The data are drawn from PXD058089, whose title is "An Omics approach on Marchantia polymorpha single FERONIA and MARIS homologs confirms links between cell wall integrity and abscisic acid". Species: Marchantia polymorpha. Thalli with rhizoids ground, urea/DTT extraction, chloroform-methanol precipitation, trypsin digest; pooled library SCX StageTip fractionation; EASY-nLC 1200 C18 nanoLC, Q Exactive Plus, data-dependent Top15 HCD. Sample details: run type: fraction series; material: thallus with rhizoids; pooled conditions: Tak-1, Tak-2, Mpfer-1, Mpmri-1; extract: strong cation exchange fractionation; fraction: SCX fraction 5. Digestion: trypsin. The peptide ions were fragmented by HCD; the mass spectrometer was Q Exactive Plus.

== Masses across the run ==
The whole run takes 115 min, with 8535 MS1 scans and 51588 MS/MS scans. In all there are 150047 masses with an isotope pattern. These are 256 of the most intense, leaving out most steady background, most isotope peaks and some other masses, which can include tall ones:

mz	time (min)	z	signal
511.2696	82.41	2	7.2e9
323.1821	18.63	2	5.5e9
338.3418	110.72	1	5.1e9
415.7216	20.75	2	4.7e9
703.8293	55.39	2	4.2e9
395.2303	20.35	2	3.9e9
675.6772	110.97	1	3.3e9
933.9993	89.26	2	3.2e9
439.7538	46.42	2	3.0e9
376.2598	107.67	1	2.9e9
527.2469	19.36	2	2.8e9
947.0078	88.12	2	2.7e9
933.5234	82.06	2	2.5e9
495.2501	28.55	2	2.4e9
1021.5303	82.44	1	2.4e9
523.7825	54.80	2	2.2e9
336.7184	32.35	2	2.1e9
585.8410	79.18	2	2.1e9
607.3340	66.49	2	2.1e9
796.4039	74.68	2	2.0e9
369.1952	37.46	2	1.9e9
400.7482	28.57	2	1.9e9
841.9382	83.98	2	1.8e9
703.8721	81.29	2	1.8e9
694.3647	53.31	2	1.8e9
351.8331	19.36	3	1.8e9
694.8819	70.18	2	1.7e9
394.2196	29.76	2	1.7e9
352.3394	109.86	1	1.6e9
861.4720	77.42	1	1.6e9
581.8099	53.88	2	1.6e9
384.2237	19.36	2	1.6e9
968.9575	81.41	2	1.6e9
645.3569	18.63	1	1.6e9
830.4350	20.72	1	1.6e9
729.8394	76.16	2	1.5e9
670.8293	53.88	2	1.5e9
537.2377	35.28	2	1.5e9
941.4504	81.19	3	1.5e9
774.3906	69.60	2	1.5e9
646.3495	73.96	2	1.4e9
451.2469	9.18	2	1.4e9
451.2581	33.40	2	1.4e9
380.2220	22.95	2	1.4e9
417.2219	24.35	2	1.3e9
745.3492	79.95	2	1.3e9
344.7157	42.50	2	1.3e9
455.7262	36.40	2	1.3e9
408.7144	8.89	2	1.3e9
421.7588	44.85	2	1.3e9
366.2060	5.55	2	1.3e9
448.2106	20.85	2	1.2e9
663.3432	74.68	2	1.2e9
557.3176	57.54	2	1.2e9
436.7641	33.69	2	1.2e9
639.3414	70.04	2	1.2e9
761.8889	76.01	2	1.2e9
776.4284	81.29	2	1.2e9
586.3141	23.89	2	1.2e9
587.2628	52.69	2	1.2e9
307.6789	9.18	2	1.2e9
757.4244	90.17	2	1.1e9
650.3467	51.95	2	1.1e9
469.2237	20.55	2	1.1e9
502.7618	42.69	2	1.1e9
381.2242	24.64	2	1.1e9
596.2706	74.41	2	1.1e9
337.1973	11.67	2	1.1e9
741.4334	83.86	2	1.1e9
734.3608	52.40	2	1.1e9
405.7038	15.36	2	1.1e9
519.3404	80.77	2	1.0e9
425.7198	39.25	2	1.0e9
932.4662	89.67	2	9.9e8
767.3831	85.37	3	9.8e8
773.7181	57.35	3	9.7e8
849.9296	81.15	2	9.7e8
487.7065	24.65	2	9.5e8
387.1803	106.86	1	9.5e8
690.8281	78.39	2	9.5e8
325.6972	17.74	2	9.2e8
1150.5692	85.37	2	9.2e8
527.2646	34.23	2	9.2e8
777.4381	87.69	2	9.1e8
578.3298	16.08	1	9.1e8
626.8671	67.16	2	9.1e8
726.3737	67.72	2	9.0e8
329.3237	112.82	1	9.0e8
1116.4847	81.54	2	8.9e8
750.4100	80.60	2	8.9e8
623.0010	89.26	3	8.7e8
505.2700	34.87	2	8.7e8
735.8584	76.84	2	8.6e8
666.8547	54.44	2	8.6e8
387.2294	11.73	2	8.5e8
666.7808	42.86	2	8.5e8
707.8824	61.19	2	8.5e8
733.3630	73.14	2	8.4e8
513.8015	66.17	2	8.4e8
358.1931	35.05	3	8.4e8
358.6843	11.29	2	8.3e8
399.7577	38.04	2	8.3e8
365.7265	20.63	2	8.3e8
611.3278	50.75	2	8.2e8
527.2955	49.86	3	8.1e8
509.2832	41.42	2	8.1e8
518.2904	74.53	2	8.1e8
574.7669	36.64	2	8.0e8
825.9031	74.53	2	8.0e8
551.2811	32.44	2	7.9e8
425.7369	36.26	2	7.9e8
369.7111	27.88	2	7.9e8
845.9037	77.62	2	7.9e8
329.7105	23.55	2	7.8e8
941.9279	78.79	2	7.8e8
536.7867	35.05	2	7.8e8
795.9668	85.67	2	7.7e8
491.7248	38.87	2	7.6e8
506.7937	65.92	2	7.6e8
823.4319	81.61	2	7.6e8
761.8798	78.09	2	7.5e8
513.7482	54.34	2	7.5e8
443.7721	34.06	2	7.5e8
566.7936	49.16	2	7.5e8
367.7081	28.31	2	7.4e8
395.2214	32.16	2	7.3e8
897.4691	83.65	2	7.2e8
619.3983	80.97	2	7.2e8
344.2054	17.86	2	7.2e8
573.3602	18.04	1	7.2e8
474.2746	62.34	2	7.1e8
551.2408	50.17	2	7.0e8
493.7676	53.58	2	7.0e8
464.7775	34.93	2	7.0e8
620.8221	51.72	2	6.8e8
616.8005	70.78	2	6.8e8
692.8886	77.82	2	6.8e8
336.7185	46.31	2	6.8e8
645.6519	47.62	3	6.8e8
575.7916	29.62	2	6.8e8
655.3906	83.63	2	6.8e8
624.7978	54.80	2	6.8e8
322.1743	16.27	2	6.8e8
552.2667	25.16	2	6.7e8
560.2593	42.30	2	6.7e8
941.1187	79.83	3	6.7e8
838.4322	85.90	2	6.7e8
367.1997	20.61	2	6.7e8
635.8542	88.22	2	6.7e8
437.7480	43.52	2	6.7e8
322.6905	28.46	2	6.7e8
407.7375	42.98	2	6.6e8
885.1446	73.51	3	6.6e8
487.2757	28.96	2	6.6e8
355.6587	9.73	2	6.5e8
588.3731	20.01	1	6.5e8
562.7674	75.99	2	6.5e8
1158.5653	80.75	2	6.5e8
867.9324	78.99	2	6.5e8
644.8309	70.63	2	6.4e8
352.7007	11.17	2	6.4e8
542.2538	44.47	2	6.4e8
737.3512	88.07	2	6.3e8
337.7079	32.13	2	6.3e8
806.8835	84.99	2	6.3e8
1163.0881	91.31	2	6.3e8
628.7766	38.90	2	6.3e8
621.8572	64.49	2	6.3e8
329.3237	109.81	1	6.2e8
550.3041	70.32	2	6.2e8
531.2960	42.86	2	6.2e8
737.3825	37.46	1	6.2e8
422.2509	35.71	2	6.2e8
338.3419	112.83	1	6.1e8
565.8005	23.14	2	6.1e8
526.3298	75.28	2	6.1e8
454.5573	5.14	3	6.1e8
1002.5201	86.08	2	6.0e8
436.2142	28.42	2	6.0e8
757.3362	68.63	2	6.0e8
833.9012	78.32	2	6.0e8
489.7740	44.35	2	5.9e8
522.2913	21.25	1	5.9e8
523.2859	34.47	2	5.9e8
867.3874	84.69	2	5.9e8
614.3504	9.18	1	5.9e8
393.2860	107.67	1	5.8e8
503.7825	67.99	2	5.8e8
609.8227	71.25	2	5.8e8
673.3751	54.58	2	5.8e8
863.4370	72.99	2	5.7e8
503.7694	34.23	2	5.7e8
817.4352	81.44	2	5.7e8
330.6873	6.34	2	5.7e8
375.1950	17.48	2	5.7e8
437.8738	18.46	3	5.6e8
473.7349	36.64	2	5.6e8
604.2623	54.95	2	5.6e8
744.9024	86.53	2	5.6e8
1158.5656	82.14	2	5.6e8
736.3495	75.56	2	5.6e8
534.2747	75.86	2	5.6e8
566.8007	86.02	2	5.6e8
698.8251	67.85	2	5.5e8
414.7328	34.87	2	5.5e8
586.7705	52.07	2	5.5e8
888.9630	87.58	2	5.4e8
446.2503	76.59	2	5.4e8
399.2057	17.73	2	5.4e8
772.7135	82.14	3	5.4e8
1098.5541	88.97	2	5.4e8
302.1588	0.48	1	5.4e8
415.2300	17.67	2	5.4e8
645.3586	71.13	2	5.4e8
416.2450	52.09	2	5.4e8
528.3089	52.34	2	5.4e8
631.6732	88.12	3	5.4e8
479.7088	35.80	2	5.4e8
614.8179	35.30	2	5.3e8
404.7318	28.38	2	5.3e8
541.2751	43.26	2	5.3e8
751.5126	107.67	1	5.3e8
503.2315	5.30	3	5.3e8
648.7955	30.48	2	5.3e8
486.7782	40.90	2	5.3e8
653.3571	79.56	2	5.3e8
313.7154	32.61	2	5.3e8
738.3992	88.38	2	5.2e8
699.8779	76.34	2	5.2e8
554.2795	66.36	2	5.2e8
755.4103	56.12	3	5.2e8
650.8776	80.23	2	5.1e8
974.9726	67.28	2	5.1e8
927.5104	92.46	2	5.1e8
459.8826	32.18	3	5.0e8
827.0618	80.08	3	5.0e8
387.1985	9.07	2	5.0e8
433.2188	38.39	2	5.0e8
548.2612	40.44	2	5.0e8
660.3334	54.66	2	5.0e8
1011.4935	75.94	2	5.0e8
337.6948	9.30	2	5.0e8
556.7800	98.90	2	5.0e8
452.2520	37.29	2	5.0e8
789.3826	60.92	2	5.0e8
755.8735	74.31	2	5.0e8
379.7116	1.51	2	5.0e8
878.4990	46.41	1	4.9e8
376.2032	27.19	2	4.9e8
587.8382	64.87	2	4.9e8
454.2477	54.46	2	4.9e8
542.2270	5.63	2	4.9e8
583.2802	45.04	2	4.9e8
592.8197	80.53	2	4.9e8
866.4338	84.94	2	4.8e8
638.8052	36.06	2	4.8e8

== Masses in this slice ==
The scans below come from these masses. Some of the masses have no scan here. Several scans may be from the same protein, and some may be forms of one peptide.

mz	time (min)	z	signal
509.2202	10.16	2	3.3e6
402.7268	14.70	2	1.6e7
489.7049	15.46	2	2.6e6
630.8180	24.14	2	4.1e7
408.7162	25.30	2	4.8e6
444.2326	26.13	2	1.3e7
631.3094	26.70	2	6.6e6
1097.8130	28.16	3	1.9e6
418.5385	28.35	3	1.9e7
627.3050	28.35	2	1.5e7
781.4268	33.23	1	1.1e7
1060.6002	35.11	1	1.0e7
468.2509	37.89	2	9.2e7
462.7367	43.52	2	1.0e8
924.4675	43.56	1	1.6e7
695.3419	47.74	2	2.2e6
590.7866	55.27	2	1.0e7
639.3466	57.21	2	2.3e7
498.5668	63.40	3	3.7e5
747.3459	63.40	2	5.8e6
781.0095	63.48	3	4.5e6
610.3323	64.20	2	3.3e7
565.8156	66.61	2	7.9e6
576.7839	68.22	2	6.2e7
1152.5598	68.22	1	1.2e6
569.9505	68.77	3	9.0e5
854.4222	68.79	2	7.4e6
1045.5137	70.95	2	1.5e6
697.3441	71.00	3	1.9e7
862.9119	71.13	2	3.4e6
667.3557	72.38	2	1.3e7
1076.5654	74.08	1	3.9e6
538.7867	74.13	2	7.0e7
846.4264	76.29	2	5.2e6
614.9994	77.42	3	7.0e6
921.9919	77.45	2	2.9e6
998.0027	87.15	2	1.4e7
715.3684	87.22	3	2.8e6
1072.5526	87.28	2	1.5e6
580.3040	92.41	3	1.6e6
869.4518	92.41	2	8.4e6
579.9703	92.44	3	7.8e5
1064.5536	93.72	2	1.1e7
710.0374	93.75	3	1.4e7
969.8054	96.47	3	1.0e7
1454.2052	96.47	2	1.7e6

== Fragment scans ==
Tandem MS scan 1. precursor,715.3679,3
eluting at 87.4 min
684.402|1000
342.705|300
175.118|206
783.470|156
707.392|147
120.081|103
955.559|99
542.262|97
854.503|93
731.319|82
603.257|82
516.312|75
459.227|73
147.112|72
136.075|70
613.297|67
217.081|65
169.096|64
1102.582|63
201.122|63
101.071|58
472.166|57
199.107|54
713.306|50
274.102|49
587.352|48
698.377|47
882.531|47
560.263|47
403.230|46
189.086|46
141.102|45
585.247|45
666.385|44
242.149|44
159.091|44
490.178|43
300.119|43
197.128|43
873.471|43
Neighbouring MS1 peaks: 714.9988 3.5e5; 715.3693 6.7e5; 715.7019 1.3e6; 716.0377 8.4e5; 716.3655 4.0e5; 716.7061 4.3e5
Call: GDTSELQPTLM(ox)TAVPAILDR
Chance of being right: 0.99
Competing matches: n/a
Fragment ions:
- 101.07: immonium Q
- 141.10: internal-PA-CO
- 169.10: internal-PA
- 175.12: y1
- 189.09: internal-TS
- 197.13: internal-VP
- 199.11: internal-PT
- 217.08: internal-DT
- 242.15: internal-LQ
- 274.10: b3
- 342.71: y6 2+
- 403.23: y3
- 459.23: internal-PTLM(ox)
- 472.17: b5-H2O
- 490.18: b5
- 516.31: y4
- 585.25: b6-H2O
- 587.35: y5
- 603.26: b6
- 666.39: y6-H2O
- 684.40: y6
- 698.38: y13-H2O 2+
- 707.39: y13 2+
- 713.31: b7-H2O
- 731.32: b7
- 783.47: y7
- 854.50: y8
- 955.56: y9
- 1102.58: y10

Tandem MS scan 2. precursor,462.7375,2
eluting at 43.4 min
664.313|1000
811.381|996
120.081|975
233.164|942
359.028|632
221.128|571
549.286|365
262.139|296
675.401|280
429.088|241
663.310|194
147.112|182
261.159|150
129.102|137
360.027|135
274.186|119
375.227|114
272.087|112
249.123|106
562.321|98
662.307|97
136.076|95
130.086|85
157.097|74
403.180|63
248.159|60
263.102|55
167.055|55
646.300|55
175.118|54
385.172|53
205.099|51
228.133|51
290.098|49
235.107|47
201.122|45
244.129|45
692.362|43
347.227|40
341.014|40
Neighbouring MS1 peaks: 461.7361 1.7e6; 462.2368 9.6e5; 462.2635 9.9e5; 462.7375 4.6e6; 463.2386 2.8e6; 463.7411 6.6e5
Call: IFDSSLDK
Chance of being right: 0.90
Competing matches: n/a
Fragment ions:
- 120.08: immonium F
- 129.10: y1-H2O
- 130.09: y1-NH3
- 147.11: y1
- 201.12: internal-SL
- 233.16: a2
- 235.11: internal-FD-CO
- 244.13: y2-H2O
- 261.16: b2
- 262.14: y2
- 263.10: internal-FD
- 272.09: internal-DSS-H2O
- 290.10: internal-DSS
- 375.23: y3
- 403.18: internal-DSSL
- 549.29: y5
- 646.30: y6-H2O
- 664.31: y6
- 811.38: y7

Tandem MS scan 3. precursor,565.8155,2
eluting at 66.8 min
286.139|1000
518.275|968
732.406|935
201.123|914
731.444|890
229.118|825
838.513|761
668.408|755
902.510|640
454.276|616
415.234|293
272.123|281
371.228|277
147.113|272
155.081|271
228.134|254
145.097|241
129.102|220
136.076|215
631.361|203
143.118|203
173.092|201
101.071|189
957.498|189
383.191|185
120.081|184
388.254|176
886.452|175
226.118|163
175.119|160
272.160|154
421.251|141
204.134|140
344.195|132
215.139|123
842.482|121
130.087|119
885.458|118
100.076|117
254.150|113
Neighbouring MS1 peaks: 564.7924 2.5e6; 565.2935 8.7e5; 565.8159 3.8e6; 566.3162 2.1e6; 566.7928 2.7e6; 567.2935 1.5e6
Call: VEGITIPVM(ox)R
Chance of being right: 0.99
Competing matches: n/a
Fragment ions:
- 175.12: y1
- 201.12: a2
- 215.14: internal-IT
- 229.12: b2
- 254.15: internal-GIT-H2O
- 272.16: internal-GIT
- 286.14: b3
- 454.28: y4-CH4SO
- 518.28: y4
- 631.36: y5
- 668.41: y6-CH4SO
- 732.41: y6
- 838.51: y8-CH4SO
- 902.51: y8

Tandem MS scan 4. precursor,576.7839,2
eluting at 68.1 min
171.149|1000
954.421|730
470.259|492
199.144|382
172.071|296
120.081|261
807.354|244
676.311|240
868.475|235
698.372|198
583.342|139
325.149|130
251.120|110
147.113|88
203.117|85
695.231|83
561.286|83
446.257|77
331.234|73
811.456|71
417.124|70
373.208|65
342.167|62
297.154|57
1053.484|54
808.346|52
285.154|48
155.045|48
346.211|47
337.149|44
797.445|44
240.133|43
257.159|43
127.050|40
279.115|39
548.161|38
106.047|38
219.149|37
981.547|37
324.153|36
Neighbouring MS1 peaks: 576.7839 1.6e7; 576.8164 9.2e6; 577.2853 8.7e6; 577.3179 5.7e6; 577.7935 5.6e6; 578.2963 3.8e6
Call: VVFMDDDAIK
Chance of being right: 0.99
Competing matches: n/a
Fragment ions:
- 120.08: immonium F
- 147.11: y1
- 171.15: a2
- 199.14: b2
- 251.12: internal-FM-CO
- 279.12: internal-FM
- 331.23: y3
- 346.21: b3
- 417.12: internal-DDDA
- 446.26: y4
- 561.29: y5
- 676.31: y6
- 807.35: y7
- 954.42: y8
- 1053.48: y9
Apparently also in the isolation window: GNLGIDLPPEK [z=2] - b2 172.07, b3 285.15, y3 373.21, y4 470.26, y5 583.34, y6 698.37, y7 811.46, y8 868.48

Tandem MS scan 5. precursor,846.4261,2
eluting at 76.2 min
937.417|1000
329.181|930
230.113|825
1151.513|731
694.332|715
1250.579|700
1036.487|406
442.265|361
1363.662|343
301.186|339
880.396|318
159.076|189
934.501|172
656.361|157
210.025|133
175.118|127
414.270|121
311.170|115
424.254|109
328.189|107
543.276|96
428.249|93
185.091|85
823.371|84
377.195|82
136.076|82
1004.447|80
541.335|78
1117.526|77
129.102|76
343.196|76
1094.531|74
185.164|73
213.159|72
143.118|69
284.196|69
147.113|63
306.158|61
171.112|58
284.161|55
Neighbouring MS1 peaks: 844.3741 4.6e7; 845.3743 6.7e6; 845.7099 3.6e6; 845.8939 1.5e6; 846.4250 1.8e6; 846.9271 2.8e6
Call: SAAVIVDVGGEPGYAMR
Chance of being right: 0.99
Competing matches: n/a
Fragment ions:
- 136.08: immonium Y
- 143.12: internal-AV-CO
- 159.08: b2
- 171.11: internal-AV
- 175.12: y1
- 185.16: internal-VI-CO
- 213.16: internal-VI
- 230.11: b3
- 284.20: internal-AVI
- 301.19: a4
- 306.16: y2
- 311.17: b4-H2O
- 329.18: b4
- 377.20: y3
- 414.27: a5
- 424.25: b5-H2O
- 442.27: b5
- 541.34: b6
- 656.36: b7
- 694.33: y6
- 823.37: y7
- 880.40: y8
- 937.42: y9
- 1036.49: y10
- 1151.51: y11
- 1250.58: y12
- 1363.66: y13

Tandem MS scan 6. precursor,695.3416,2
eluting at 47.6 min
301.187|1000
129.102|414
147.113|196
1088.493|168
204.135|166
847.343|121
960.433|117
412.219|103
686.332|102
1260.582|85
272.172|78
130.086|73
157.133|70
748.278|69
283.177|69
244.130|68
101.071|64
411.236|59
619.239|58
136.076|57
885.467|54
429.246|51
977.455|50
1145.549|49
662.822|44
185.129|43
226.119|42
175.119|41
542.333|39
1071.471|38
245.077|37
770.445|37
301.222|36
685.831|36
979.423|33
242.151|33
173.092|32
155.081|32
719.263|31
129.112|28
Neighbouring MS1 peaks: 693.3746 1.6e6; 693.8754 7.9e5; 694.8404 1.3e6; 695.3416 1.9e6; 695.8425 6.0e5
Call: KDEMDEVLQPGK at M+1
Chance of being right: 0.99
Competing matches: n/a
Fragment ions:
- 101.07: immonium Q
- 129.10: y1-H2O
- 130.09: y1-NH3
- 147.11: y1
- 155.08: internal-PG
- 204.14: y2
- 226.12: b2-H2O
- 242.15: internal-LQ
- 244.13: b2
- 245.08: internal-DE
- 283.18: y3-H2O
- 301.19: y3
- 411.24: y4-H2O
- 412.22: y4-NH3
- 429.25: y4
- 542.33: y5
- 619.24: b5
- 685.83: precursor-H2O 2+
- 686.33: precursor-NH3 2+
- 748.28: b6
- 770.45: y7
- 847.34: b7
- 885.47: y8
- 960.43: b8
- 1071.47: b9-NH3
- 1088.49: b9
- 1145.55: y10
- 1260.58: y11

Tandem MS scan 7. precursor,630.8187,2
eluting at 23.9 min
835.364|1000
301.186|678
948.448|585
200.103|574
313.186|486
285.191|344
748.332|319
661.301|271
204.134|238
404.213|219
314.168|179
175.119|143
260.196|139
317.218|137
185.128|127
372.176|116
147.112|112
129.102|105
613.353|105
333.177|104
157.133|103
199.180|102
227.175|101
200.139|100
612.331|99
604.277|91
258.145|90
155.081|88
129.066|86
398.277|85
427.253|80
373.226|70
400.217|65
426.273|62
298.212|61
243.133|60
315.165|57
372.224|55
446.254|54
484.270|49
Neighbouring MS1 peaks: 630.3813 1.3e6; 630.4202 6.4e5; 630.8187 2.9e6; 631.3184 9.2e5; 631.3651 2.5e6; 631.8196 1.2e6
Call: GAAIISSGGGNGGSR
Chance of being right: 0.99
Competing matches: n/a
Fragment ions:
- 129.07: b2
- 157.13: internal-AI-CO
- 175.12: y1
- 185.13: internal-AI
- 199.18: internal-II-CO
- 200.10: b3
- 227.18: internal-II
- 285.19: a4
- 298.21: internal-AII
- 313.19: b4
- 398.28: a5
- 426.27: b5
- 604.28: y7
- 661.30: y8
- 748.33: y9
- 835.36: y10
- 948.45: y11

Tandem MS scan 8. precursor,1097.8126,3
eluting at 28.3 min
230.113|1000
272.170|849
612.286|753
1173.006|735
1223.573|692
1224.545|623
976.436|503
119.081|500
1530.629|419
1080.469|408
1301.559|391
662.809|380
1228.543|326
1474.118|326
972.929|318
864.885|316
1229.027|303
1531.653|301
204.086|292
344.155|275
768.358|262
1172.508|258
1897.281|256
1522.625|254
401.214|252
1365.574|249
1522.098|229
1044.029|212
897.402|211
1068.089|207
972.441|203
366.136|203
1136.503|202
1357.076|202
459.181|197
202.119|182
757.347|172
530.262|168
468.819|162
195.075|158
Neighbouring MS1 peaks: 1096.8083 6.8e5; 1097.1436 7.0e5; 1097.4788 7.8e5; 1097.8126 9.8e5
Call: no confident match

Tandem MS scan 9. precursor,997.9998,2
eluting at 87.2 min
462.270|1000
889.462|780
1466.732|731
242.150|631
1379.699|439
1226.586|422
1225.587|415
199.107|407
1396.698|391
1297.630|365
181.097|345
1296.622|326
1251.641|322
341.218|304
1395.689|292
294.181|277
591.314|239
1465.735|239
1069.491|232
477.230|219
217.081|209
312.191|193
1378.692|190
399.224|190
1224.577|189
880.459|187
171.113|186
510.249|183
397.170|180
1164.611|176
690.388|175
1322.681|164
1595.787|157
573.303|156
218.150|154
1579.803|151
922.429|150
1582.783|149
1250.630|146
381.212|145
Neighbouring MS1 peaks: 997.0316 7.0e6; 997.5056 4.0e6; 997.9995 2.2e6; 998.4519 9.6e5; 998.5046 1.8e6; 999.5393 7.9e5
Call: SEPTLSGASSSWIVEPFAK at M+2
Chance of being right: 0.90
Competing matches: n/a
Fragment ions:
- 217.08: b2
- 218.15: y2
- 294.18: internal-PTL-H2O
- 312.19: internal-PTL
- 397.17: b4-H2O
- 399.22: internal-PTLS
- 462.27: y4
- 510.25: b5-H2O
- 573.30: y5-H2O
- 591.31: y5
- 690.39: y6
- 880.46: y17-NH3 2+
- 1250.63: y11
- 1251.64: y11 M+1
- 1378.69: y13
- 1379.70: y13 M+1
- 1465.74: y14
- 1466.73: y14 M+1

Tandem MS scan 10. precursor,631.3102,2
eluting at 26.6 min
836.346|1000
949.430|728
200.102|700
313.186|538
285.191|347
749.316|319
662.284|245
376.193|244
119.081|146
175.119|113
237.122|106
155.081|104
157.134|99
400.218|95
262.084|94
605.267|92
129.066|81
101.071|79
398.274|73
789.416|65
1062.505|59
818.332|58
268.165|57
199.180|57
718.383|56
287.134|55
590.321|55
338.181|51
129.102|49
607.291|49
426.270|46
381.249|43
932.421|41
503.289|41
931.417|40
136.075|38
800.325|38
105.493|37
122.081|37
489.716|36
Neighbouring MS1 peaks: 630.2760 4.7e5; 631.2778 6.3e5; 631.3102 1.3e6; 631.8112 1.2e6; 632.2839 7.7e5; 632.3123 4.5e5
Compared with scan 7, the neutral mass is about 0.98 Da heavier. The peaks in common include that scan's b2, b3, b4, b5 and y1. Shifted by that mass: scan 7's y7 to 605.27, y8 to 662.28, y9 to 749.32, y10 to 836.35, y11 to 949.43.
Call: GAAIISSGGGN(deam)GGSR
Chance of being right: 0.95
Competing matches: n/a
Fragment ions:
- 101.07: a2
- 129.07: b2
- 175.12: y1
- 200.10: b3
- 285.19: a4
- 313.19: b4
- 376.19: y4
- 398.27: a5
- 426.27: b5
- 605.27: y7
- 662.28: y8
- 749.32: y9
- 818.33: y10-H2O
- 836.35: y10
- 931.42: y11-H2O
- 932.42: y11-H2O M+1
- 949.43: y11
- 1062.51: y12

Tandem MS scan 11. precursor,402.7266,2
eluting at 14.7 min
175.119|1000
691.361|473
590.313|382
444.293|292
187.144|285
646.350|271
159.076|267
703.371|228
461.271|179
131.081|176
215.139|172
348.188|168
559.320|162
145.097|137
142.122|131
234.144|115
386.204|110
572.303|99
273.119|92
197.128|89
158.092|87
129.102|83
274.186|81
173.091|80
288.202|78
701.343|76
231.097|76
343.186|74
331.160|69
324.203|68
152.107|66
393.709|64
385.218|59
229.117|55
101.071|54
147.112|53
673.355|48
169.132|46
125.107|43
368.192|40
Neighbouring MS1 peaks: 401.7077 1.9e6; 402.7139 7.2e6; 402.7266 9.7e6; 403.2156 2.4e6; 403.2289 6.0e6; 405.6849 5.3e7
Call: LTEINSK
Chance of being right: 0.99
Competing matches: n/a
Fragment ions:
- 129.10: y1-H2O
- 147.11: y1
- 187.14: a2
- 197.13: b2-H2O
- 215.14: b2
- 234.14: y2
- 331.16: y3-NH3
- 348.19: y3
- 461.27: y4
- 572.30: y5-H2O
- 590.31: y5
- 673.36: y6-H2O
- 691.36: y6

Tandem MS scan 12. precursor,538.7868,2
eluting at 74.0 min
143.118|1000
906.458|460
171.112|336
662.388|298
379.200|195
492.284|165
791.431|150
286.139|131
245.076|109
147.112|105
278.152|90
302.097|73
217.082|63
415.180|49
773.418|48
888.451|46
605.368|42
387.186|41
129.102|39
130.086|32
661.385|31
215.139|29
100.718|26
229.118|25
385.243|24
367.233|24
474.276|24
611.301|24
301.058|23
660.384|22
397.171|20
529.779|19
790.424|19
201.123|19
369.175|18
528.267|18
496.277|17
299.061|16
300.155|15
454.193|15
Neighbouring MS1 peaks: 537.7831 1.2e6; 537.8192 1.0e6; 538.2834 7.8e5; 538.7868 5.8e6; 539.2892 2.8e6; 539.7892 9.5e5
Call: GLDEGILTMK
Chance of being right: 0.99
Competing matches: n/a
Fragment ions:
- 129.10: y1-H2O
- 130.09: y1-NH3
- 143.12: a2
- 147.11: y1
- 171.11: b2
- 201.12: internal-LD-CO
- 215.14: internal-LT
- 217.08: internal-DE-CO
- 229.12: internal-LD
- 245.08: internal-DE
- 278.15: y2
- 286.14: b3
- 300.16: internal-EGI
- 302.10: internal-DEG
- 379.20: y3
- 385.24: internal-GILT
- 387.19: a4
- 397.17: b4-H2O
- 415.18: b4
- 454.19: b5-H2O
- 474.28: y4-H2O
- 492.28: y4
- 529.78: precursor-H2O 2+
- 605.37: y5
- 662.39: y6
- 773.42: y7-H2O
- 791.43: y7
- 888.45: y8-H2O
- 906.46: y8

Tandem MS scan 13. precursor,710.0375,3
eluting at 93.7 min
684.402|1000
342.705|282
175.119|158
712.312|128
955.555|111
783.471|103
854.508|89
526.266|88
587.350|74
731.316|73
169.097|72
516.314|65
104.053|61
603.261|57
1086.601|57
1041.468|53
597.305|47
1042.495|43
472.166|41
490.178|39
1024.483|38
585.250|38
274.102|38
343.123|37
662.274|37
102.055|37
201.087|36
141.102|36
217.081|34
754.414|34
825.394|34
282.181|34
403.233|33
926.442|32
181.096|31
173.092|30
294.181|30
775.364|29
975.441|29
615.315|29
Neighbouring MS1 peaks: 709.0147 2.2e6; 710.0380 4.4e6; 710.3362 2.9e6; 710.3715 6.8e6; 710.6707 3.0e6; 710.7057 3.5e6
Against scan 1, this peptide measures about 15.99 Da lighter. Recurring here: scan 1's y3, y4, y5, y6, y6 2+, y7, y8 and y9. Shifted by that mass: scan 1's y10 to 1086.60.
Call: GDTSELQPTLMTAVPAILDR
Chance of being right: 0.99
Competing matches: n/a
Fragment ions:
- 102.06: immonium E
- 104.05: immonium M
- 141.10: internal-PA-CO
- 169.10: internal-PA
- 173.09: internal-TA
- 175.12: y1
- 217.08: internal-DT
- 274.10: b3
- 282.18: internal-PAI
- 294.18: y5 2+
- 342.71: y6 2+
- 343.12: b4-H2O
- 403.23: y3
- 472.17: b5-H2O
- 490.18: b5
- 516.31: y4
- 585.25: b6-H2O
- 587.35: y5
- 603.26: b6
- 615.32: internal-PTLMTA
- 684.40: y6
- 731.32: b7
- 754.41: y14-H2O 2+
- 783.47: y7
- 854.51: y8
- 955.56: y9
- 1024.48: b10-H2O
- 1042.50: b10
- 1086.60: y10
Apparently also in the isolation window: QAFDEAIAELDTLGEESYK [z=3] - b6 662.27, y6 712.31, b7 775.36, y7 825.39, y8 926.44, b9 975.44, y9 1041.47

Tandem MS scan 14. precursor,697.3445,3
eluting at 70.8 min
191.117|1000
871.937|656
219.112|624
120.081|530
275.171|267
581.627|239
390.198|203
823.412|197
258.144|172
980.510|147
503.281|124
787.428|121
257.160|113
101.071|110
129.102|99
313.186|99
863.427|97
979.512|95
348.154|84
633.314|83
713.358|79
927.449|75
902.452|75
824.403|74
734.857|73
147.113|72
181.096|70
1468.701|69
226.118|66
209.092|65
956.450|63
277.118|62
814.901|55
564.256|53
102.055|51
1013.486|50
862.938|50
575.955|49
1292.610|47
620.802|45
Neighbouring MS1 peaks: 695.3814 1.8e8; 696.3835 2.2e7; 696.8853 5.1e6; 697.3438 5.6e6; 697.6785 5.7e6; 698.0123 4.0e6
Call: AFEPPQKFDQDGNLIDQK
Chance of being right: 0.99
Competing matches: n/a
Fragment ions:
- 101.07: immonium Q
- 102.06: immonium E
- 120.08: immonium F
- 129.10: y1-H2O
- 147.11: y1
- 191.12: a2
- 219.11: b2
- 226.12: internal-PQ
- 257.16: y2-H2O
- 258.14: y2-NH3
- 275.17: y2
- 277.12: internal-FE
- 348.15: b3
- 390.20: y3
- 503.28: y4
- 581.63: y15 3+
- 713.36: internal-PPQKFD
- 787.43: y7
- 814.90: y14-NH3 2+
- 823.41: y14 2+
- 862.94: y15-H2O 2+
- 863.43: y15-NH3 2+
- 871.94: y15 2+
- 902.45: y8
- 927.45: y16-H2O 2+
- 1013.49: y9-NH3
- 1292.61: y11

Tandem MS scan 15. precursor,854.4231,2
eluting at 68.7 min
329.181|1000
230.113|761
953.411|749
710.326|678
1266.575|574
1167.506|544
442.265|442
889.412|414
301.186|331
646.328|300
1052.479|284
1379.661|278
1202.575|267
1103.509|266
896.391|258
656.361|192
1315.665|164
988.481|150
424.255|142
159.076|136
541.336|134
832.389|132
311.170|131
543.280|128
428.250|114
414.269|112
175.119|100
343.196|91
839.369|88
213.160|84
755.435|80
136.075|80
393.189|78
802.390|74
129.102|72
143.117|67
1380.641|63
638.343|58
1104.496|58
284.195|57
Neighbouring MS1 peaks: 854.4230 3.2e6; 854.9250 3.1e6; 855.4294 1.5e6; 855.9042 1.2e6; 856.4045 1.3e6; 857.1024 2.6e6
Against scan 5, this peptide measures about 15.99 Da heavier. Recurring here: scan 5's b2, b3, b4, b5, b6, b7 and y1. Moved by the same mass: that scan's y3 to 393.19, y6 to 710.33, y7 to 839.37, y8 to 896.39, y9 to 953.41.
Call: SAAVIVDVGGEPGYAM(ox)R
Chance of being right: 0.99
Competing matches: n/a
Fragment ions:
- 136.08: immonium Y
- 159.08: b2
- 175.12: y1
- 213.16: internal-VI
- 230.11: b3
- 284.20: internal-AVI
- 301.19: a4
- 311.17: b4-H2O
- 329.18: b4
- 393.19: y3
- 414.27: a5
- 424.26: b5-H2O
- 442.27: b5
- 541.34: b6
- 638.34: b7-H2O
- 646.33: y6-CH4SO
- 656.36: b7
- 710.33: y6
- 755.44: b8
- 802.39: y16-NH3 2+
- 832.39: y8-CH4SO
- 839.37: y7
- 889.41: y9-CH4SO
- 896.39: y8
- 953.41: y9
- 988.48: y10-CH4SO
- 1052.48: y10
- 1103.51: y11-CH4SO
- 1167.51: y11
- 1202.58: y12-CH4SO
- 1266.58: y12
- 1315.67: y13-CH4SO
- 1379.66: y13

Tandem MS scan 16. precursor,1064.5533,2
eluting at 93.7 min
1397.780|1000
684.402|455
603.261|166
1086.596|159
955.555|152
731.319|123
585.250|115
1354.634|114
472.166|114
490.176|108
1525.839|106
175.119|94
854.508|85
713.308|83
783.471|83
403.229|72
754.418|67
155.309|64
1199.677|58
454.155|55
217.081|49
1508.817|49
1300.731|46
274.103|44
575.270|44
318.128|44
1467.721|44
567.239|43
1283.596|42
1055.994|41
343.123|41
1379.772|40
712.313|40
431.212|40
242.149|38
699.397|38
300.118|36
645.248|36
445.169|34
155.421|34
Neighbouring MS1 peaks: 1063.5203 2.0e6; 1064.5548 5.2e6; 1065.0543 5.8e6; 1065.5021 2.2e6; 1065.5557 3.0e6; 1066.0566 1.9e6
Same neutral mass as scan 13, at another charge and at about the same time. Shared peaks include that scan's b7, y1, y3, y6, y7, y8, y9 and y10.
Call: GDTSELQPTLMTAVPAILDR
Chance of being right: 0.99
Competing matches: n/a
Fragment ions:
- 175.12: y1
- 217.08: internal-DT
- 242.15: internal-LQ
- 274.10: b3
- 300.12: internal-TSE-H2O
- 318.13: internal-TSE
- 343.12: b4-H2O
- 403.23: y3
- 431.21: internal-TSEL
- 472.17: b5-H2O
- 490.18: b5
- 575.27: a6
- 585.25: b6-H2O
- 603.26: b6
- 684.40: y6
- 699.40: y13 2+
- 713.31: b7-H2O
- 731.32: b7
- 754.42: y14-H2O 2+
- 783.47: y7
- 854.51: y8
- 955.56: y9
- 1086.60: y10
- 1199.68: y11
- 1300.73: y12
- 1379.77: y13-H2O
- 1397.78: y13
- 1508.82: y14-NH3
- 1525.84: y14
Apparently also in the isolation window: QAFDEAIAELDTLGEESYK [z=2] - y6 712.31, y11 1283.60, y12 1354.63, y13 1467.72

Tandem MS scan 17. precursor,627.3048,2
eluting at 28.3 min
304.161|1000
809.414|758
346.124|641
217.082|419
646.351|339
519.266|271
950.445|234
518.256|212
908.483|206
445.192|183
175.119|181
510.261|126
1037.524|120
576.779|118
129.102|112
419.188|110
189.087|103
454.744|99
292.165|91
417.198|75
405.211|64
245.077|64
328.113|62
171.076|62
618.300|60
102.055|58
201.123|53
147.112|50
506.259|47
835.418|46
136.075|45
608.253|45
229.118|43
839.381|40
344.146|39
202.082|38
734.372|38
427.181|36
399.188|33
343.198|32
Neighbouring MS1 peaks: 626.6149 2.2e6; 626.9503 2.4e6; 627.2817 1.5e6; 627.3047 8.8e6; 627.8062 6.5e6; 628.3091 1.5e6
Call: TDEVYKVDER
Chance of being right: 0.99
Competing matches: n/a
Fragment ions:
- 102.06: immonium E
- 136.08: immonium Y
- 175.12: y1
- 189.09: a2
- 201.12: internal-EV-CO
- 217.08: b2
- 229.12: internal-EV
- 245.08: internal-DE
- 292.17: internal-YK
- 304.16: y2
- 328.11: b3-H2O
- 343.20: internal-KVD
- 344.15: internal-DEV
- 346.12: b3
- 405.21: y6 2+
- 417.20: a4
- 419.19: y3
- 427.18: b4-H2O
- 445.19: b4
- 454.74: y7 2+
- 506.26: internal-YKVD
- 510.26: y8-H2O 2+
- 518.26: y4
- 519.27: y8 2+
- 576.78: y9 2+
- 608.25: b5
- 618.30: precursor-H2O 2+
- 646.35: y5
- 809.41: y6
- 835.42: b7
- 908.48: y7
- 950.45: b8
- 1037.52: y8

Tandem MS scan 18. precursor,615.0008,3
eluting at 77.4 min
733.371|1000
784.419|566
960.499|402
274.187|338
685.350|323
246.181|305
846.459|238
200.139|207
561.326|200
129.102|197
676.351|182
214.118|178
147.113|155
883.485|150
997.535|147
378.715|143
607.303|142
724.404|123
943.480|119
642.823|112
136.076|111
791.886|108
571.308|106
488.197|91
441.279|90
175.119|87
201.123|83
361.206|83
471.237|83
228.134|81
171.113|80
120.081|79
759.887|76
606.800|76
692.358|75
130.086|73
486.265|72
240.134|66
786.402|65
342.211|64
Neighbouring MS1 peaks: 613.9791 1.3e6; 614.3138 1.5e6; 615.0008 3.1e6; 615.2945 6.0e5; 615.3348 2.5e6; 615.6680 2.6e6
Call: VNKVEDVVNLGDSLDVK
Chance of being right: 0.99
Competing matches: n/a
Fragment ions:
- 129.10: y1-H2O
- 130.09: y1-NH3
- 147.11: y1
- 171.11: internal-LG
- 200.14: internal-NL-CO
- 201.12: internal-SL
- 214.12: b2
- 228.13: internal-NL
- 246.18: y2
- 342.21: b3
- 361.21: y3
- 441.28: b4
- 561.33: y5
- 571.31: y11-NH3 2+
- 676.35: y6
- 685.35: b6
- 733.37: y7
- 784.42: b7
- 846.46: y8
- 883.49: b8
- 943.48: y9-NH3
- 960.50: y9
- 997.54: b9

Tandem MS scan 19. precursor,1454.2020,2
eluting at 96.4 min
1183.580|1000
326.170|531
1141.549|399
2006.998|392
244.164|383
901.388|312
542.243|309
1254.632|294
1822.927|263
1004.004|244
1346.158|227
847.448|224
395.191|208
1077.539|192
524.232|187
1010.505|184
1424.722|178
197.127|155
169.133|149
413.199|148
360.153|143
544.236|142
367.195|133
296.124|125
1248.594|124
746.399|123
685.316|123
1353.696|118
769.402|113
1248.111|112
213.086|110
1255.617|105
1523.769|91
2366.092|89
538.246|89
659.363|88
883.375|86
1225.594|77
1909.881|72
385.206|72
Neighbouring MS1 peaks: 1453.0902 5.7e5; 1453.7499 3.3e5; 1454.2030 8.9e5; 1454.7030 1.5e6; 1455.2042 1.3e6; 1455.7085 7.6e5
Call: ESPVEPDFPSPSDVAVIMYTSGSTGLPK
Chance of being right: 0.99
Competing matches: n/a
Fragment ions:
- 169.13: internal-PV-CO
- 197.13: internal-PV
- 213.09: internal-PD
- 244.16: y2
- 296.12: b3-H2O
- 326.17: internal-PVE
- 360.15: internal-PDF
- 385.21: a4
- 395.19: b4-H2O
- 413.20: b4
- 524.23: b5-H2O
- 538.25: internal-PVEPD
- 542.24: b5
- 544.24: internal-PDFPS
- 659.36: y7
- 685.32: internal-PVEPDF
- 746.40: y8
- 847.45: y9
- 883.38: b8-H2O
- 901.39: b8
- 1004.00: y20 2+
- 1010.51: y10
- 1077.54: y21 2+
- 1141.55: y11
- 1183.58: y23 2+
- 1248.11: y24 2+
- 1254.63: y12
- 1346.16: y26 2+
- 1353.70: y13
- 1424.72: y14
- 1822.93: y18
- 2007.00: y20

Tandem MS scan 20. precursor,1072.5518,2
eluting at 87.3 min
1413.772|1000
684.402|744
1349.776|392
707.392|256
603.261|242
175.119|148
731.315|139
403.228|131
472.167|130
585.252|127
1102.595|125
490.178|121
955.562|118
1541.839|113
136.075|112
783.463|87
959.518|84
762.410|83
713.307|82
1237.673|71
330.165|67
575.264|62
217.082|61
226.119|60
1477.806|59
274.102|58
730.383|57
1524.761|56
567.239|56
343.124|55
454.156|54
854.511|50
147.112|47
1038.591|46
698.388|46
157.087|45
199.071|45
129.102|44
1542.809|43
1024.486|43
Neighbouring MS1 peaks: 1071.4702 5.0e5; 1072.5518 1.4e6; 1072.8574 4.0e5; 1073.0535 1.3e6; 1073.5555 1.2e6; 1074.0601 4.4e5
The same neutral mass as scan 1, at another charge and at about the same time. The peaks in common include that scan's y1, y3, y6, y7, y8, y9, y10 and y13 2+.
Call: GDTSELQPTLM(ox)TAVPAILDR
Chance of being right: 0.99
Competing matches: n/a
Fragment ions:
- 175.12: y1
- 199.07: internal-DT-H2O
- 217.08: internal-DT
- 226.12: internal-QP
- 274.10: b3
- 330.17: internal-SEL
- 343.12: b4-H2O
- 403.23: y3
- 472.17: b5-H2O
- 490.18: b5
- 575.26: a6
- 585.25: b6-H2O
- 603.26: b6
- 684.40: y6
- 698.39: y13-H2O 2+
- 707.39: y13 2+
- 713.31: b7-H2O
- 731.32: b7
- 762.41: y14-H2O 2+
- 783.46: y7
- 854.51: y8
- 955.56: y9
- 1024.49: b10-H2O
- 1038.59: y10-CH4SO
- 1102.60: y10
- 1349.78: y13-CH4SO
- 1413.77: y13
- 1541.84: y14

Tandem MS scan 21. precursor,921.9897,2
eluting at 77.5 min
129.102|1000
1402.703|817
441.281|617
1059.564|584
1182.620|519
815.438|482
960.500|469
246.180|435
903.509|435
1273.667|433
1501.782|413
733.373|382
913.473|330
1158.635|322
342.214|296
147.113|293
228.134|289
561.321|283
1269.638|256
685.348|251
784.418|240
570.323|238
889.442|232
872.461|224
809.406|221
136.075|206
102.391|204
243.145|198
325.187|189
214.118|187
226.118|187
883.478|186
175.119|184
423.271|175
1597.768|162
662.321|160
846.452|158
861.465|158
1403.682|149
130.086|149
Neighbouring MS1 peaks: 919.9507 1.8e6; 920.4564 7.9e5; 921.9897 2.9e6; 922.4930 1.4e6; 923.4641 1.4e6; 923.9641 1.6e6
The same neutral mass as scan 18, in a different charge state and at about the same time. Recurring here: that scan's b7, b8, y1, y2, y5, y7, y8 and y9.
Call: VNKVEDVVNLGDSLDVK
Chance of being right: 0.99
Competing matches: n/a
Fragment ions:
- 129.10: y1-H2O
- 130.09: y1-NH3
- 147.11: y1
- 214.12: b2
- 228.13: internal-NL
- 243.15: internal-NK
- 246.18: y2
- 325.19: b3-NH3
- 342.21: b3
- 423.27: b4-H2O
- 441.28: b4
- 561.32: y5
- 570.32: b5
- 685.35: b6
- 733.37: y7
- 784.42: b7
- 815.44: y15 2+
- 846.45: y8
- 872.46: y16 2+
- 883.48: b8
- 913.47: precursor-NH3 2+
- 960.50: y9
- 1059.56: y10
- 1158.64: y11
- 1273.67: y12
- 1402.70: y13
- 1501.78: y14

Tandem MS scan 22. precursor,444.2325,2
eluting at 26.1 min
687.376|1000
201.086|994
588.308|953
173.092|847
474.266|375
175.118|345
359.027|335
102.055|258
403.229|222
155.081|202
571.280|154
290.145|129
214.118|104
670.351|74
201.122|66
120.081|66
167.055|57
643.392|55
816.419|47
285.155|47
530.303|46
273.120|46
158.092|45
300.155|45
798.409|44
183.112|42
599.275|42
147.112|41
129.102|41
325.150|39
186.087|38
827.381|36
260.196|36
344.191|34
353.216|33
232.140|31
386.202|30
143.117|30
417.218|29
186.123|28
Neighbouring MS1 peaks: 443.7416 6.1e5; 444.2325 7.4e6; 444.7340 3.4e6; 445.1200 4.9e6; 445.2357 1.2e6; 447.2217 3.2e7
Call: AEVNALDR
Chance of being right: 0.99
Competing matches: n/a
Fragment ions:
- 102.06: immonium E
- 158.09: y1-NH3
- 173.09: a2
- 175.12: y1
- 186.09: internal-NA
- 186.12: internal-VN-CO
- 201.09: b2
- 214.12: internal-VN
- 273.12: y2-NH3
- 285.16: internal-VNA
- 290.15: y2
- 300.16: b3
- 344.19: y6 2+
- 386.20: y3-NH3
- 403.23: y3
- 474.27: y4
- 571.28: y5-NH3
- 588.31: y5
- 670.35: y6-NH3
- 687.38: y6
- 798.41: y7-H2O
- 816.42: y7

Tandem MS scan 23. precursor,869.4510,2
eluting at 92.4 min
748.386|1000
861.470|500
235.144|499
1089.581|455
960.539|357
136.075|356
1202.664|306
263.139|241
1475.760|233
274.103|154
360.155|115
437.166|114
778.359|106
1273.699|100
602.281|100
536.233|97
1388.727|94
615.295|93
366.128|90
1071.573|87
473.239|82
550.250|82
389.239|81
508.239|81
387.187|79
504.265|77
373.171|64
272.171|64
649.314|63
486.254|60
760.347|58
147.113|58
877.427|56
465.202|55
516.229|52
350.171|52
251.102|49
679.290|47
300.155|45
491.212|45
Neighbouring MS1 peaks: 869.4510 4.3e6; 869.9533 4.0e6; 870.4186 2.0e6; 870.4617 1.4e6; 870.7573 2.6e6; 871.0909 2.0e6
Call: VYSDALEVLPFDLEK
Chance of being right: 0.99
Competing matches: n/a
Fragment ions:
- 136.08: immonium Y
- 147.11: y1
- 235.14: a2
- 251.10: internal-YS
- 263.14: b2
- 274.10: internal-SDA
- 300.16: internal-DAL
- 350.17: b3
- 360.16: internal-PFD
- 366.13: internal-YSD
- 387.19: internal-SDAL
- 389.24: y3
- 437.17: internal-YSDA
- 465.20: b4
- 473.24: internal-LPFD
- 486.25: y4-H2O
- 504.27: y4
- 508.24: a5
- 536.23: b5
- 602.28: internal-PFDLE
- 649.31: b6
- 748.39: y6
- 760.35: b7-H2O
- 778.36: b7
- 861.47: y7
- 877.43: b8
- 960.54: y8
- 1071.57: y9-H2O
- 1089.58: y9
- 1202.66: y10
- 1273.70: y11
- 1388.73: y12
- 1475.76: y13

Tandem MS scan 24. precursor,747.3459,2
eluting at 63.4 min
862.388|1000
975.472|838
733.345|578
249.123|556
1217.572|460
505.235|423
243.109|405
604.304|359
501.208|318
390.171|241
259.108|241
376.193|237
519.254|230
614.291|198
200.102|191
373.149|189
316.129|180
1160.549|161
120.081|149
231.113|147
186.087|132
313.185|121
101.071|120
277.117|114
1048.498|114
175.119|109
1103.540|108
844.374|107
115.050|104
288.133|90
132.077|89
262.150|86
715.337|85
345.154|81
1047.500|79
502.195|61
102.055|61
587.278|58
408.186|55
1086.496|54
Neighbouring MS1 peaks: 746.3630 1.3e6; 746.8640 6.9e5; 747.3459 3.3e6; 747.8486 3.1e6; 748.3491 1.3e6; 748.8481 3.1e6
Call: EFGGQLEEVENSR
Chance of being right: 0.99
Competing matches: n/a
Fragment ions:
- 101.07: immonium Q
- 102.06: a1
- 115.05: internal-GG
- 120.08: immonium F
- 175.12: y1
- 186.09: internal-GQ
- 243.11: internal-GGQ
- 249.12: a2
- 259.11: b2-H2O
- 262.15: y2
- 277.12: b2
- 316.13: b3-H2O
- 373.15: b4-H2O
- 376.19: y3
- 501.21: b5-H2O
- 502.20: b5-NH3
- 505.24: y4
- 587.28: y5-NH3
- 604.30: y5
- 614.29: b6-H2O
- 715.34: y6-H2O
- 733.35: y6
- 844.37: y7-H2O
- 862.39: y7
- 975.47: y8
- 1086.50: y9-NH3
- 1160.55: y10
- 1217.57: y11

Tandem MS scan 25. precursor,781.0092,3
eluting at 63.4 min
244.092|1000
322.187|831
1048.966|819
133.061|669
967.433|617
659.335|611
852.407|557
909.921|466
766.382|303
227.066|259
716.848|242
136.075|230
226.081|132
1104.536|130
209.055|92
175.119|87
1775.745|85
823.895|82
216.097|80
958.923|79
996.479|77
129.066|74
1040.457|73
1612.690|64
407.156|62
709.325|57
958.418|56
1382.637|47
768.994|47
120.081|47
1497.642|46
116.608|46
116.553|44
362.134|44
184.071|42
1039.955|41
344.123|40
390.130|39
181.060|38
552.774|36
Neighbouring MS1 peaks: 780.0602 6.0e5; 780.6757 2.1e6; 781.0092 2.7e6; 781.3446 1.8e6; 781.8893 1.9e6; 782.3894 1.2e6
Call: DQYDDGDVDGRPANLSNADFR at M+1
Chance of being right: 0.99
Competing matches: n/a
Fragment ions:
- 120.08: immonium F
- 136.08: immonium Y
- 175.12: y1
- 216.10: a2
- 226.08: b2-H2O
- 227.07: b2-NH3
- 244.09: b2
- 322.19: y2
- 390.13: b3-NH3
- 407.16: b3
- 552.77: y10 2+
- 659.34: y12 2+
- 709.33: y6
- 716.85: y13 2+
- 766.38: y14 2+
- 823.90: y15 2+
- 852.41: y16 2+
- 909.92: y17 2+
- 958.92: y18-NH3 2+
- 967.43: y18 2+
- 1039.96: y19-H2O 2+
- 1040.46: y19-NH3 2+
- 1048.97: y19 2+
- 1104.54: y10

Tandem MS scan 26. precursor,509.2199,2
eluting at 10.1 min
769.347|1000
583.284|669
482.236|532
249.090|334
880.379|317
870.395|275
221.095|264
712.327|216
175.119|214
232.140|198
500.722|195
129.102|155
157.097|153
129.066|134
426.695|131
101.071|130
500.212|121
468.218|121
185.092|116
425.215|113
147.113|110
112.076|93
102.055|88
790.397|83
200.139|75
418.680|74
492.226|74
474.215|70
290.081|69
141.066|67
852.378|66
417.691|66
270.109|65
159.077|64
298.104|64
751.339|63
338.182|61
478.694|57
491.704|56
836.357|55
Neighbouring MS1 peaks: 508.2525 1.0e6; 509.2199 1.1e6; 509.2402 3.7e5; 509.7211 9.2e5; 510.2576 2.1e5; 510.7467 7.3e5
Call: M(ox)TGETGSYR
Chance of being right: 0.99
Competing matches: n/a
Fragment ions:
- 102.06: immonium E
- 141.07: internal-TG-H2O
- 159.08: internal-TG
- 175.12: y1
- 185.09: b2-CH4SO
- 221.10: a2
- 249.09: b2
- 338.18: y2
- 425.22: y3
- 426.70: y8-H2O 2+
- 482.24: y4
- 500.21: precursor-H2O 2+
- 583.28: y5
- 712.33: y6
- 751.34: y7-H2O
- 769.35: y7
- 852.38: y8-H2O
- 870.40: y8

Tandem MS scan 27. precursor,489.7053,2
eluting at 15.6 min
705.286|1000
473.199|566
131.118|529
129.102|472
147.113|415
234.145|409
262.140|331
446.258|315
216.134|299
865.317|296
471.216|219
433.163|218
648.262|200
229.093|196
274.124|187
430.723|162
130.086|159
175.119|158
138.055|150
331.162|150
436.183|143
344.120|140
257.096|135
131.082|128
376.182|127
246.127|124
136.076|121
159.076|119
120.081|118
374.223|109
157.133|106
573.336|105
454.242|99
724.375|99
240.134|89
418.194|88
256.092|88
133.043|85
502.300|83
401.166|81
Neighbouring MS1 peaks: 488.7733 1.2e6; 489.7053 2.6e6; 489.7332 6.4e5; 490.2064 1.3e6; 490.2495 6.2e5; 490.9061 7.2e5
Call: LC(cam)GPDC(cam)EK
Chance of being right: 0.99
Competing matches: n/a
Fragment ions:
- 129.10: y1-H2O
- 130.09: y1-NH3
- 133.04: immonium C(cam)
- 147.11: y1
- 246.13: a2
- 274.12: b2
- 433.16: y7 2+
- 436.18: y3
- 648.26: y5
- 705.29: y6
- 865.32: y7

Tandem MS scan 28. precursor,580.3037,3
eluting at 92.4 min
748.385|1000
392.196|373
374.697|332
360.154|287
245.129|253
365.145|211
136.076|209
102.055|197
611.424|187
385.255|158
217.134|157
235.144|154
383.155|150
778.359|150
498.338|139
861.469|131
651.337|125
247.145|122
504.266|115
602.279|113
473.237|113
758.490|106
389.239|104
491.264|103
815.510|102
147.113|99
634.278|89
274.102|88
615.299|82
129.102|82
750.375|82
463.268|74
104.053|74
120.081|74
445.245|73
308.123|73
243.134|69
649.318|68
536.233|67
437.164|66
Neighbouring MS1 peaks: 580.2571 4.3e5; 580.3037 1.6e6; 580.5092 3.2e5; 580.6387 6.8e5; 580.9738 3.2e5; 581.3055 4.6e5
Call: VYSDALEVLPFDLEK at M+1
Chance of being right: 0.99
Competing matches: n/a
Fragment ions:
- 102.06: immonium E
- 120.08: immonium F
- 129.10: y1-H2O
- 136.08: immonium Y
- 147.11: y1
- 235.14: a2
- 243.13: internal-LE
- 245.13: b2-H2O
- 274.10: internal-SDA
- 360.15: internal-PFD
- 374.70: y6 2+
- 389.24: y3
- 437.16: internal-YSDA
- 473.24: internal-LPFD
- 504.27: y4
- 536.23: b5
- 602.28: internal-PFDLE
- 649.32: b6
- 651.34: y5
- 748.39: y6
- 778.36: b7
- 861.47: y7

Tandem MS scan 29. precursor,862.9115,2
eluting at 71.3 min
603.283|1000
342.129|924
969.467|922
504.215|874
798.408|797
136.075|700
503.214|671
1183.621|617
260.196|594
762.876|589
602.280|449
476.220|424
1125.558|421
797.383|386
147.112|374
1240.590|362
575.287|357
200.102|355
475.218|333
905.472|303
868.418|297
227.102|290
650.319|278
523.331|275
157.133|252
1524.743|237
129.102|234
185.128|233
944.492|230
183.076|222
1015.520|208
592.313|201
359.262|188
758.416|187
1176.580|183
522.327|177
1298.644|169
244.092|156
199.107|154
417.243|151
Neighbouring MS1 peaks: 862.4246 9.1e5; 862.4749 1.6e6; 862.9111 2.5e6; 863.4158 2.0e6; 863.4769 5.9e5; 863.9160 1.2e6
Call: IAGNEDGVTAFQM(ox)DIK
Chance of being right: 0.99
Competing matches: n/a
Fragment ions:
- 129.10: y1-H2O
- 147.11: y1
- 157.13: a2
- 185.13: b2
- 260.20: y2
- 650.32: y5
- 797.38: y6
- 868.42: y7
- 905.47: y8-CH4SO
- 969.47: y8
- 1125.56: y10
- 1176.58: y11-CH4SO
- 1240.59: y11
Apparently also in the isolation window: AQPEDPAAWNNLGNVK [z=2] - b2 200.10, y4 417.24, y7 758.42, y8 944.49, y11 1183.62, y12 1298.64, y14 1524.74

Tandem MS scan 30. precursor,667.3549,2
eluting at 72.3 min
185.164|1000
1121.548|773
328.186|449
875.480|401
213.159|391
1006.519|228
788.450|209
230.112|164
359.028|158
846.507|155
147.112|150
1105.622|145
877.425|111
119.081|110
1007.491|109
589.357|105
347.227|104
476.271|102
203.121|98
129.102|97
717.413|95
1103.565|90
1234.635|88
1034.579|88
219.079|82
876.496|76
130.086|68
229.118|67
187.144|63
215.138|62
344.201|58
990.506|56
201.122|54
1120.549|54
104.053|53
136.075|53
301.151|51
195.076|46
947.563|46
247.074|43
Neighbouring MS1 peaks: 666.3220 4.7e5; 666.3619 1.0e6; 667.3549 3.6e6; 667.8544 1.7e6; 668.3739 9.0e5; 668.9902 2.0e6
Call: VLDMSAQLETVK
Chance of being right: 0.99
Competing matches: n/a
Fragment ions:
- 104.05: immonium M
- 129.10: y1-H2O
- 130.09: y1-NH3
- 147.11: y1
- 185.16: a2
- 201.12: internal-TV
- 213.16: b2
- 219.08: internal-MS
- 229.12: internal-LD
- 247.07: internal-DM
- 328.19: b3
- 347.23: y3
- 476.27: y4
- 589.36: y5
- 717.41: y6
- 788.45: y7
- 875.48: y8
- 1006.52: y9
- 1121.55: y10
- 1234.64: y11

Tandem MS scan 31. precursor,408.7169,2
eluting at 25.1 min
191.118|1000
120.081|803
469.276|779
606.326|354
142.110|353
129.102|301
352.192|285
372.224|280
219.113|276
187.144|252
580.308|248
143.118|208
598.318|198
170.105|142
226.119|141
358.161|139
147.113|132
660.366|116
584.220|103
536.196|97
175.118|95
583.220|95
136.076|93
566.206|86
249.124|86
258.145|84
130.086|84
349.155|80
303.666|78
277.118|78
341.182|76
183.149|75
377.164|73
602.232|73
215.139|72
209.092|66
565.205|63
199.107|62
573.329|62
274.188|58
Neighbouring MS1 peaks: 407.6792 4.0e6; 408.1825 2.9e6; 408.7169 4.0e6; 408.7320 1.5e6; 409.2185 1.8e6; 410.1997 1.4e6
Call: AFEPPQK
Chance of being right: 0.98
Competing matches: n/a
Fragment ions:
- 120.08: immonium F
- 129.10: y1-H2O
- 130.09: y1-NH3
- 147.11: y1
- 191.12: a2
- 219.11: b2
- 226.12: internal-PQ
- 249.12: internal-FE-CO
- 258.15: y2-NH3
- 277.12: internal-FE
- 372.22: y3
- 469.28: y4
- 580.31: y5-H2O
- 598.32: y5

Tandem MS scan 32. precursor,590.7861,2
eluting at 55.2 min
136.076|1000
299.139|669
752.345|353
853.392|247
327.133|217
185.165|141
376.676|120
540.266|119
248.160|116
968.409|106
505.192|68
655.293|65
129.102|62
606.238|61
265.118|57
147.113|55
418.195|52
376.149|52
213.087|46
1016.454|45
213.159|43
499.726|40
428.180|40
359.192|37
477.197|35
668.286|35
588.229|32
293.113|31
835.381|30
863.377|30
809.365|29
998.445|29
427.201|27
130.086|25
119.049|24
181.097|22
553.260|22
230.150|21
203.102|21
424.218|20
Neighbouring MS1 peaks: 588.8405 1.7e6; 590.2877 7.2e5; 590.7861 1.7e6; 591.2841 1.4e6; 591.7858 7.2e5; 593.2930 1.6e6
Call: LVNWDEGGYK
Chance of being right: 0.99
Competing matches: n/a
Fragment ions:
- 129.10: y1-H2O
- 130.09: y1-NH3
- 136.08: immonium Y
- 147.11: y1
- 185.17: a2
- 213.16: b2
- 424.22: y4
- 553.26: y5
- 668.29: y6
- 968.41: y8
- 1016.45: b9-H2O

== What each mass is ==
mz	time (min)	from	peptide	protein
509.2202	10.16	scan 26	M(ox)TGETGSYR	non-specific serine/threonine protein kinase (A0A176VUW8)
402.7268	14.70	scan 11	LTEINSK	Endopeptidase Clp (A0A176WHW8)
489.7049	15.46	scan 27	LC(cam)GPDC(cam)EK	peptidylprolyl isomerase (A0A176WTR5)
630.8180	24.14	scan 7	GAAIISSGGGNGGSR	NAD(P)H dehydrogenase (quinone) (A0AAF6BLT0)
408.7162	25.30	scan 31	AFEPPQK	NAD(P)H dehydrogenase (quinone) (A0AAF6BLT0)
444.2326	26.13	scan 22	AEVNALDR	non-specific serine/threonine protein kinase (A0A176VUW8)
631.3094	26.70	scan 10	GAAIISSGGGN(deam)GGSR	NAD(P)H dehydrogenase (quinone) (A0AAF6BLT0)
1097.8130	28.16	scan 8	unknown	-
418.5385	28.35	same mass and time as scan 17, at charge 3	TDEVYKVDER	AMP-dependent synthetase/ligase domain-containing protein (A0AAF6AUF4)
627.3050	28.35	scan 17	TDEVYKVDER	AMP-dependent synthetase/ligase domain-containing protein (A0AAF6AUF4)
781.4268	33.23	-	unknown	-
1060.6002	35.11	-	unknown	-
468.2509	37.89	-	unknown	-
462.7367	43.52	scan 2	IFDSSLDK	peptidylprolyl isomerase (A0A176WTR5)
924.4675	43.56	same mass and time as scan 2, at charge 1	IFDSSLDK	peptidylprolyl isomerase (A0A176WTR5)
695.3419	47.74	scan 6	KDEMDEVLQPGK at M+1	RING-type domain-containing protein (A0AAF6AWR9)
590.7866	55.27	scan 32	LVNWDEGGYK	AMP-dependent synthetase/ligase domain-containing protein (A0AAF6AUF4)
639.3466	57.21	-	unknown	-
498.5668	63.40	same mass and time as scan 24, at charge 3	EFGGQLEEVENSR	RING-type domain-containing protein (A0AAF6AWR9)
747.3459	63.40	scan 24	EFGGQLEEVENSR	RING-type domain-containing protein (A0AAF6AWR9)
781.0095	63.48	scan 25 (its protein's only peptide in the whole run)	DQYDDGDVDGRPANLSNADFR at M+1	RED-like N-terminal domain-containing protein (A0AAF6BJ76) (rests on one peptide)
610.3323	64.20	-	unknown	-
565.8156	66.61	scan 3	VEGITIPVM(ox)R	Endopeptidase Clp (A0A176WHW8)
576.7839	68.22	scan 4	VVFMDDDAIK	AMP-dependent synthetase/ligase domain-containing protein (A0AAF6AUF4)
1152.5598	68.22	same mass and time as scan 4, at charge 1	VVFMDDDAIK	AMP-dependent synthetase/ligase domain-containing protein (A0AAF6AUF4)
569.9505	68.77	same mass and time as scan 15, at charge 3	SAAVIVDVGGEPGYAM(ox)R	AMP-dependent synthetase/ligase domain-containing protein (A0AAF6AUF4)
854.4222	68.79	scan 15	SAAVIVDVGGEPGYAM(ox)R	AMP-dependent synthetase/ligase domain-containing protein (A0AAF6AUF4)
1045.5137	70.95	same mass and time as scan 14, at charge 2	AFEPPQKFDQDGNLIDQK	NAD(P)H dehydrogenase (quinone) (A0AAF6BLT0)
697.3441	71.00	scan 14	AFEPPQKFDQDGNLIDQK	NAD(P)H dehydrogenase (quinone) (A0AAF6BLT0)
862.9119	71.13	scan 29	IAGNEDGVTAFQM(ox)DIK	Endopeptidase Clp (A0A176WHW8)
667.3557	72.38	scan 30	VLDMSAQLETVK	AMP-dependent synthetase/ligase domain-containing protein (A0AAF6AUF4)
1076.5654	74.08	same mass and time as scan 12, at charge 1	GLDEGILTMK	peptidylprolyl isomerase (A0A176WTR5)
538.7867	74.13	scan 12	GLDEGILTMK	peptidylprolyl isomerase (A0A176WTR5)
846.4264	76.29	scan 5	SAAVIVDVGGEPGYAMR	AMP-dependent synthetase/ligase domain-containing protein (A0AAF6AUF4)
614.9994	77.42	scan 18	VNKVEDVVNLGDSLDVK	Endopeptidase Clp (A0A176WHW8)
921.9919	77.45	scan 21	VNKVEDVVNLGDSLDVK	Endopeptidase Clp (A0A176WHW8)
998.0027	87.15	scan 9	SEPTLSGASSSWIVEPFAK at M+2	AMP-dependent synthetase/ligase domain-containing protein (A0AAF6AUF4)
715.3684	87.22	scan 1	GDTSELQPTLM(ox)TAVPAILDR	AMP-dependent synthetase/ligase domain-containing protein (A0AAF6AUF4)
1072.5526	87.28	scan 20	GDTSELQPTLM(ox)TAVPAILDR	AMP-dependent synthetase/ligase domain-containing protein (A0AAF6AUF4)
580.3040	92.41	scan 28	VYSDALEVLPFDLEK at M+1	RING-type domain-containing protein (A0AAF6AWR9)
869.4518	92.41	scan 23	VYSDALEVLPFDLEK	RING-type domain-containing protein (A0AAF6AWR9)
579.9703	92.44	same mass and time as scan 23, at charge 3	VYSDALEVLPFDLEK	RING-type domain-containing protein (A0AAF6AWR9)
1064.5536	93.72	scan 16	GDTSELQPTLMTAVPAILDR	AMP-dependent synthetase/ligase domain-containing protein (A0AAF6AUF4)
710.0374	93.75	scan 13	GDTSELQPTLMTAVPAILDR	AMP-dependent synthetase/ligase domain-containing protein (A0AAF6AUF4)
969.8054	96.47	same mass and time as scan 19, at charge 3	ESPVEPDFPSPSDVAVIMYTSGSTGLPK	AMP-dependent synthetase/ligase domain-containing protein (A0AAF6AUF4)
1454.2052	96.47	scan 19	ESPVEPDFPSPSDVAVIMYTSGSTGLPK	AMP-dependent synthetase/ligase domain-containing protein (A0AAF6AUF4)

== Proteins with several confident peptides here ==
- Scans 1, 4, 5, 9, 13, 15, 16, 17, 19, 20, 30 and 32: 8 peptides of AMP-dependent synthetase/ligase domain-containing protein (Mp_1g26180, A0AAF6AUF4). These scans cover residues 64-80, 230-241, 243-271, 278-305, 380-399, 524-533 and 562-571 of its 735 residues.
- Scans 2, 12 and 27: 3 peptides of peptidylprolyl isomerase (AXG93_93s1200, A0A176WTR5). These scans cover residues 91-98, 144-151 and 167-176 of its 228 residues.
- Scans 3, 11, 18, 21 and 29: 4 peptides of Endopeptidase Clp (AXG93_1793s1010, A0A176WHW8). These scans cover residues 1069-1094 and 1235-1258 of its 1311 residues.
- Scans 6, 23, 24 and 28: 3 peptides of RING-type domain-containing protein (Mp_3g02630, A0AAF6AWR9). These scans cover residues 45-59, 171-183 and 268-279 of its 486 residues.
- Scans 7, 10, 14 and 31: 3 peptides of NAD(P)H dehydrogenase (quinone) (Mp_5g24370, A0AAF6BLT0). These scans cover residues 213-227 and 253-270 of its 291 residues.
- Scans 22 and 26: 2 peptides of non-specific serine/threonine protein kinase (AXG93_2752s1760, A0A176VUW8). These scans cover residues 108-115 and 332-340 of its 498 residues.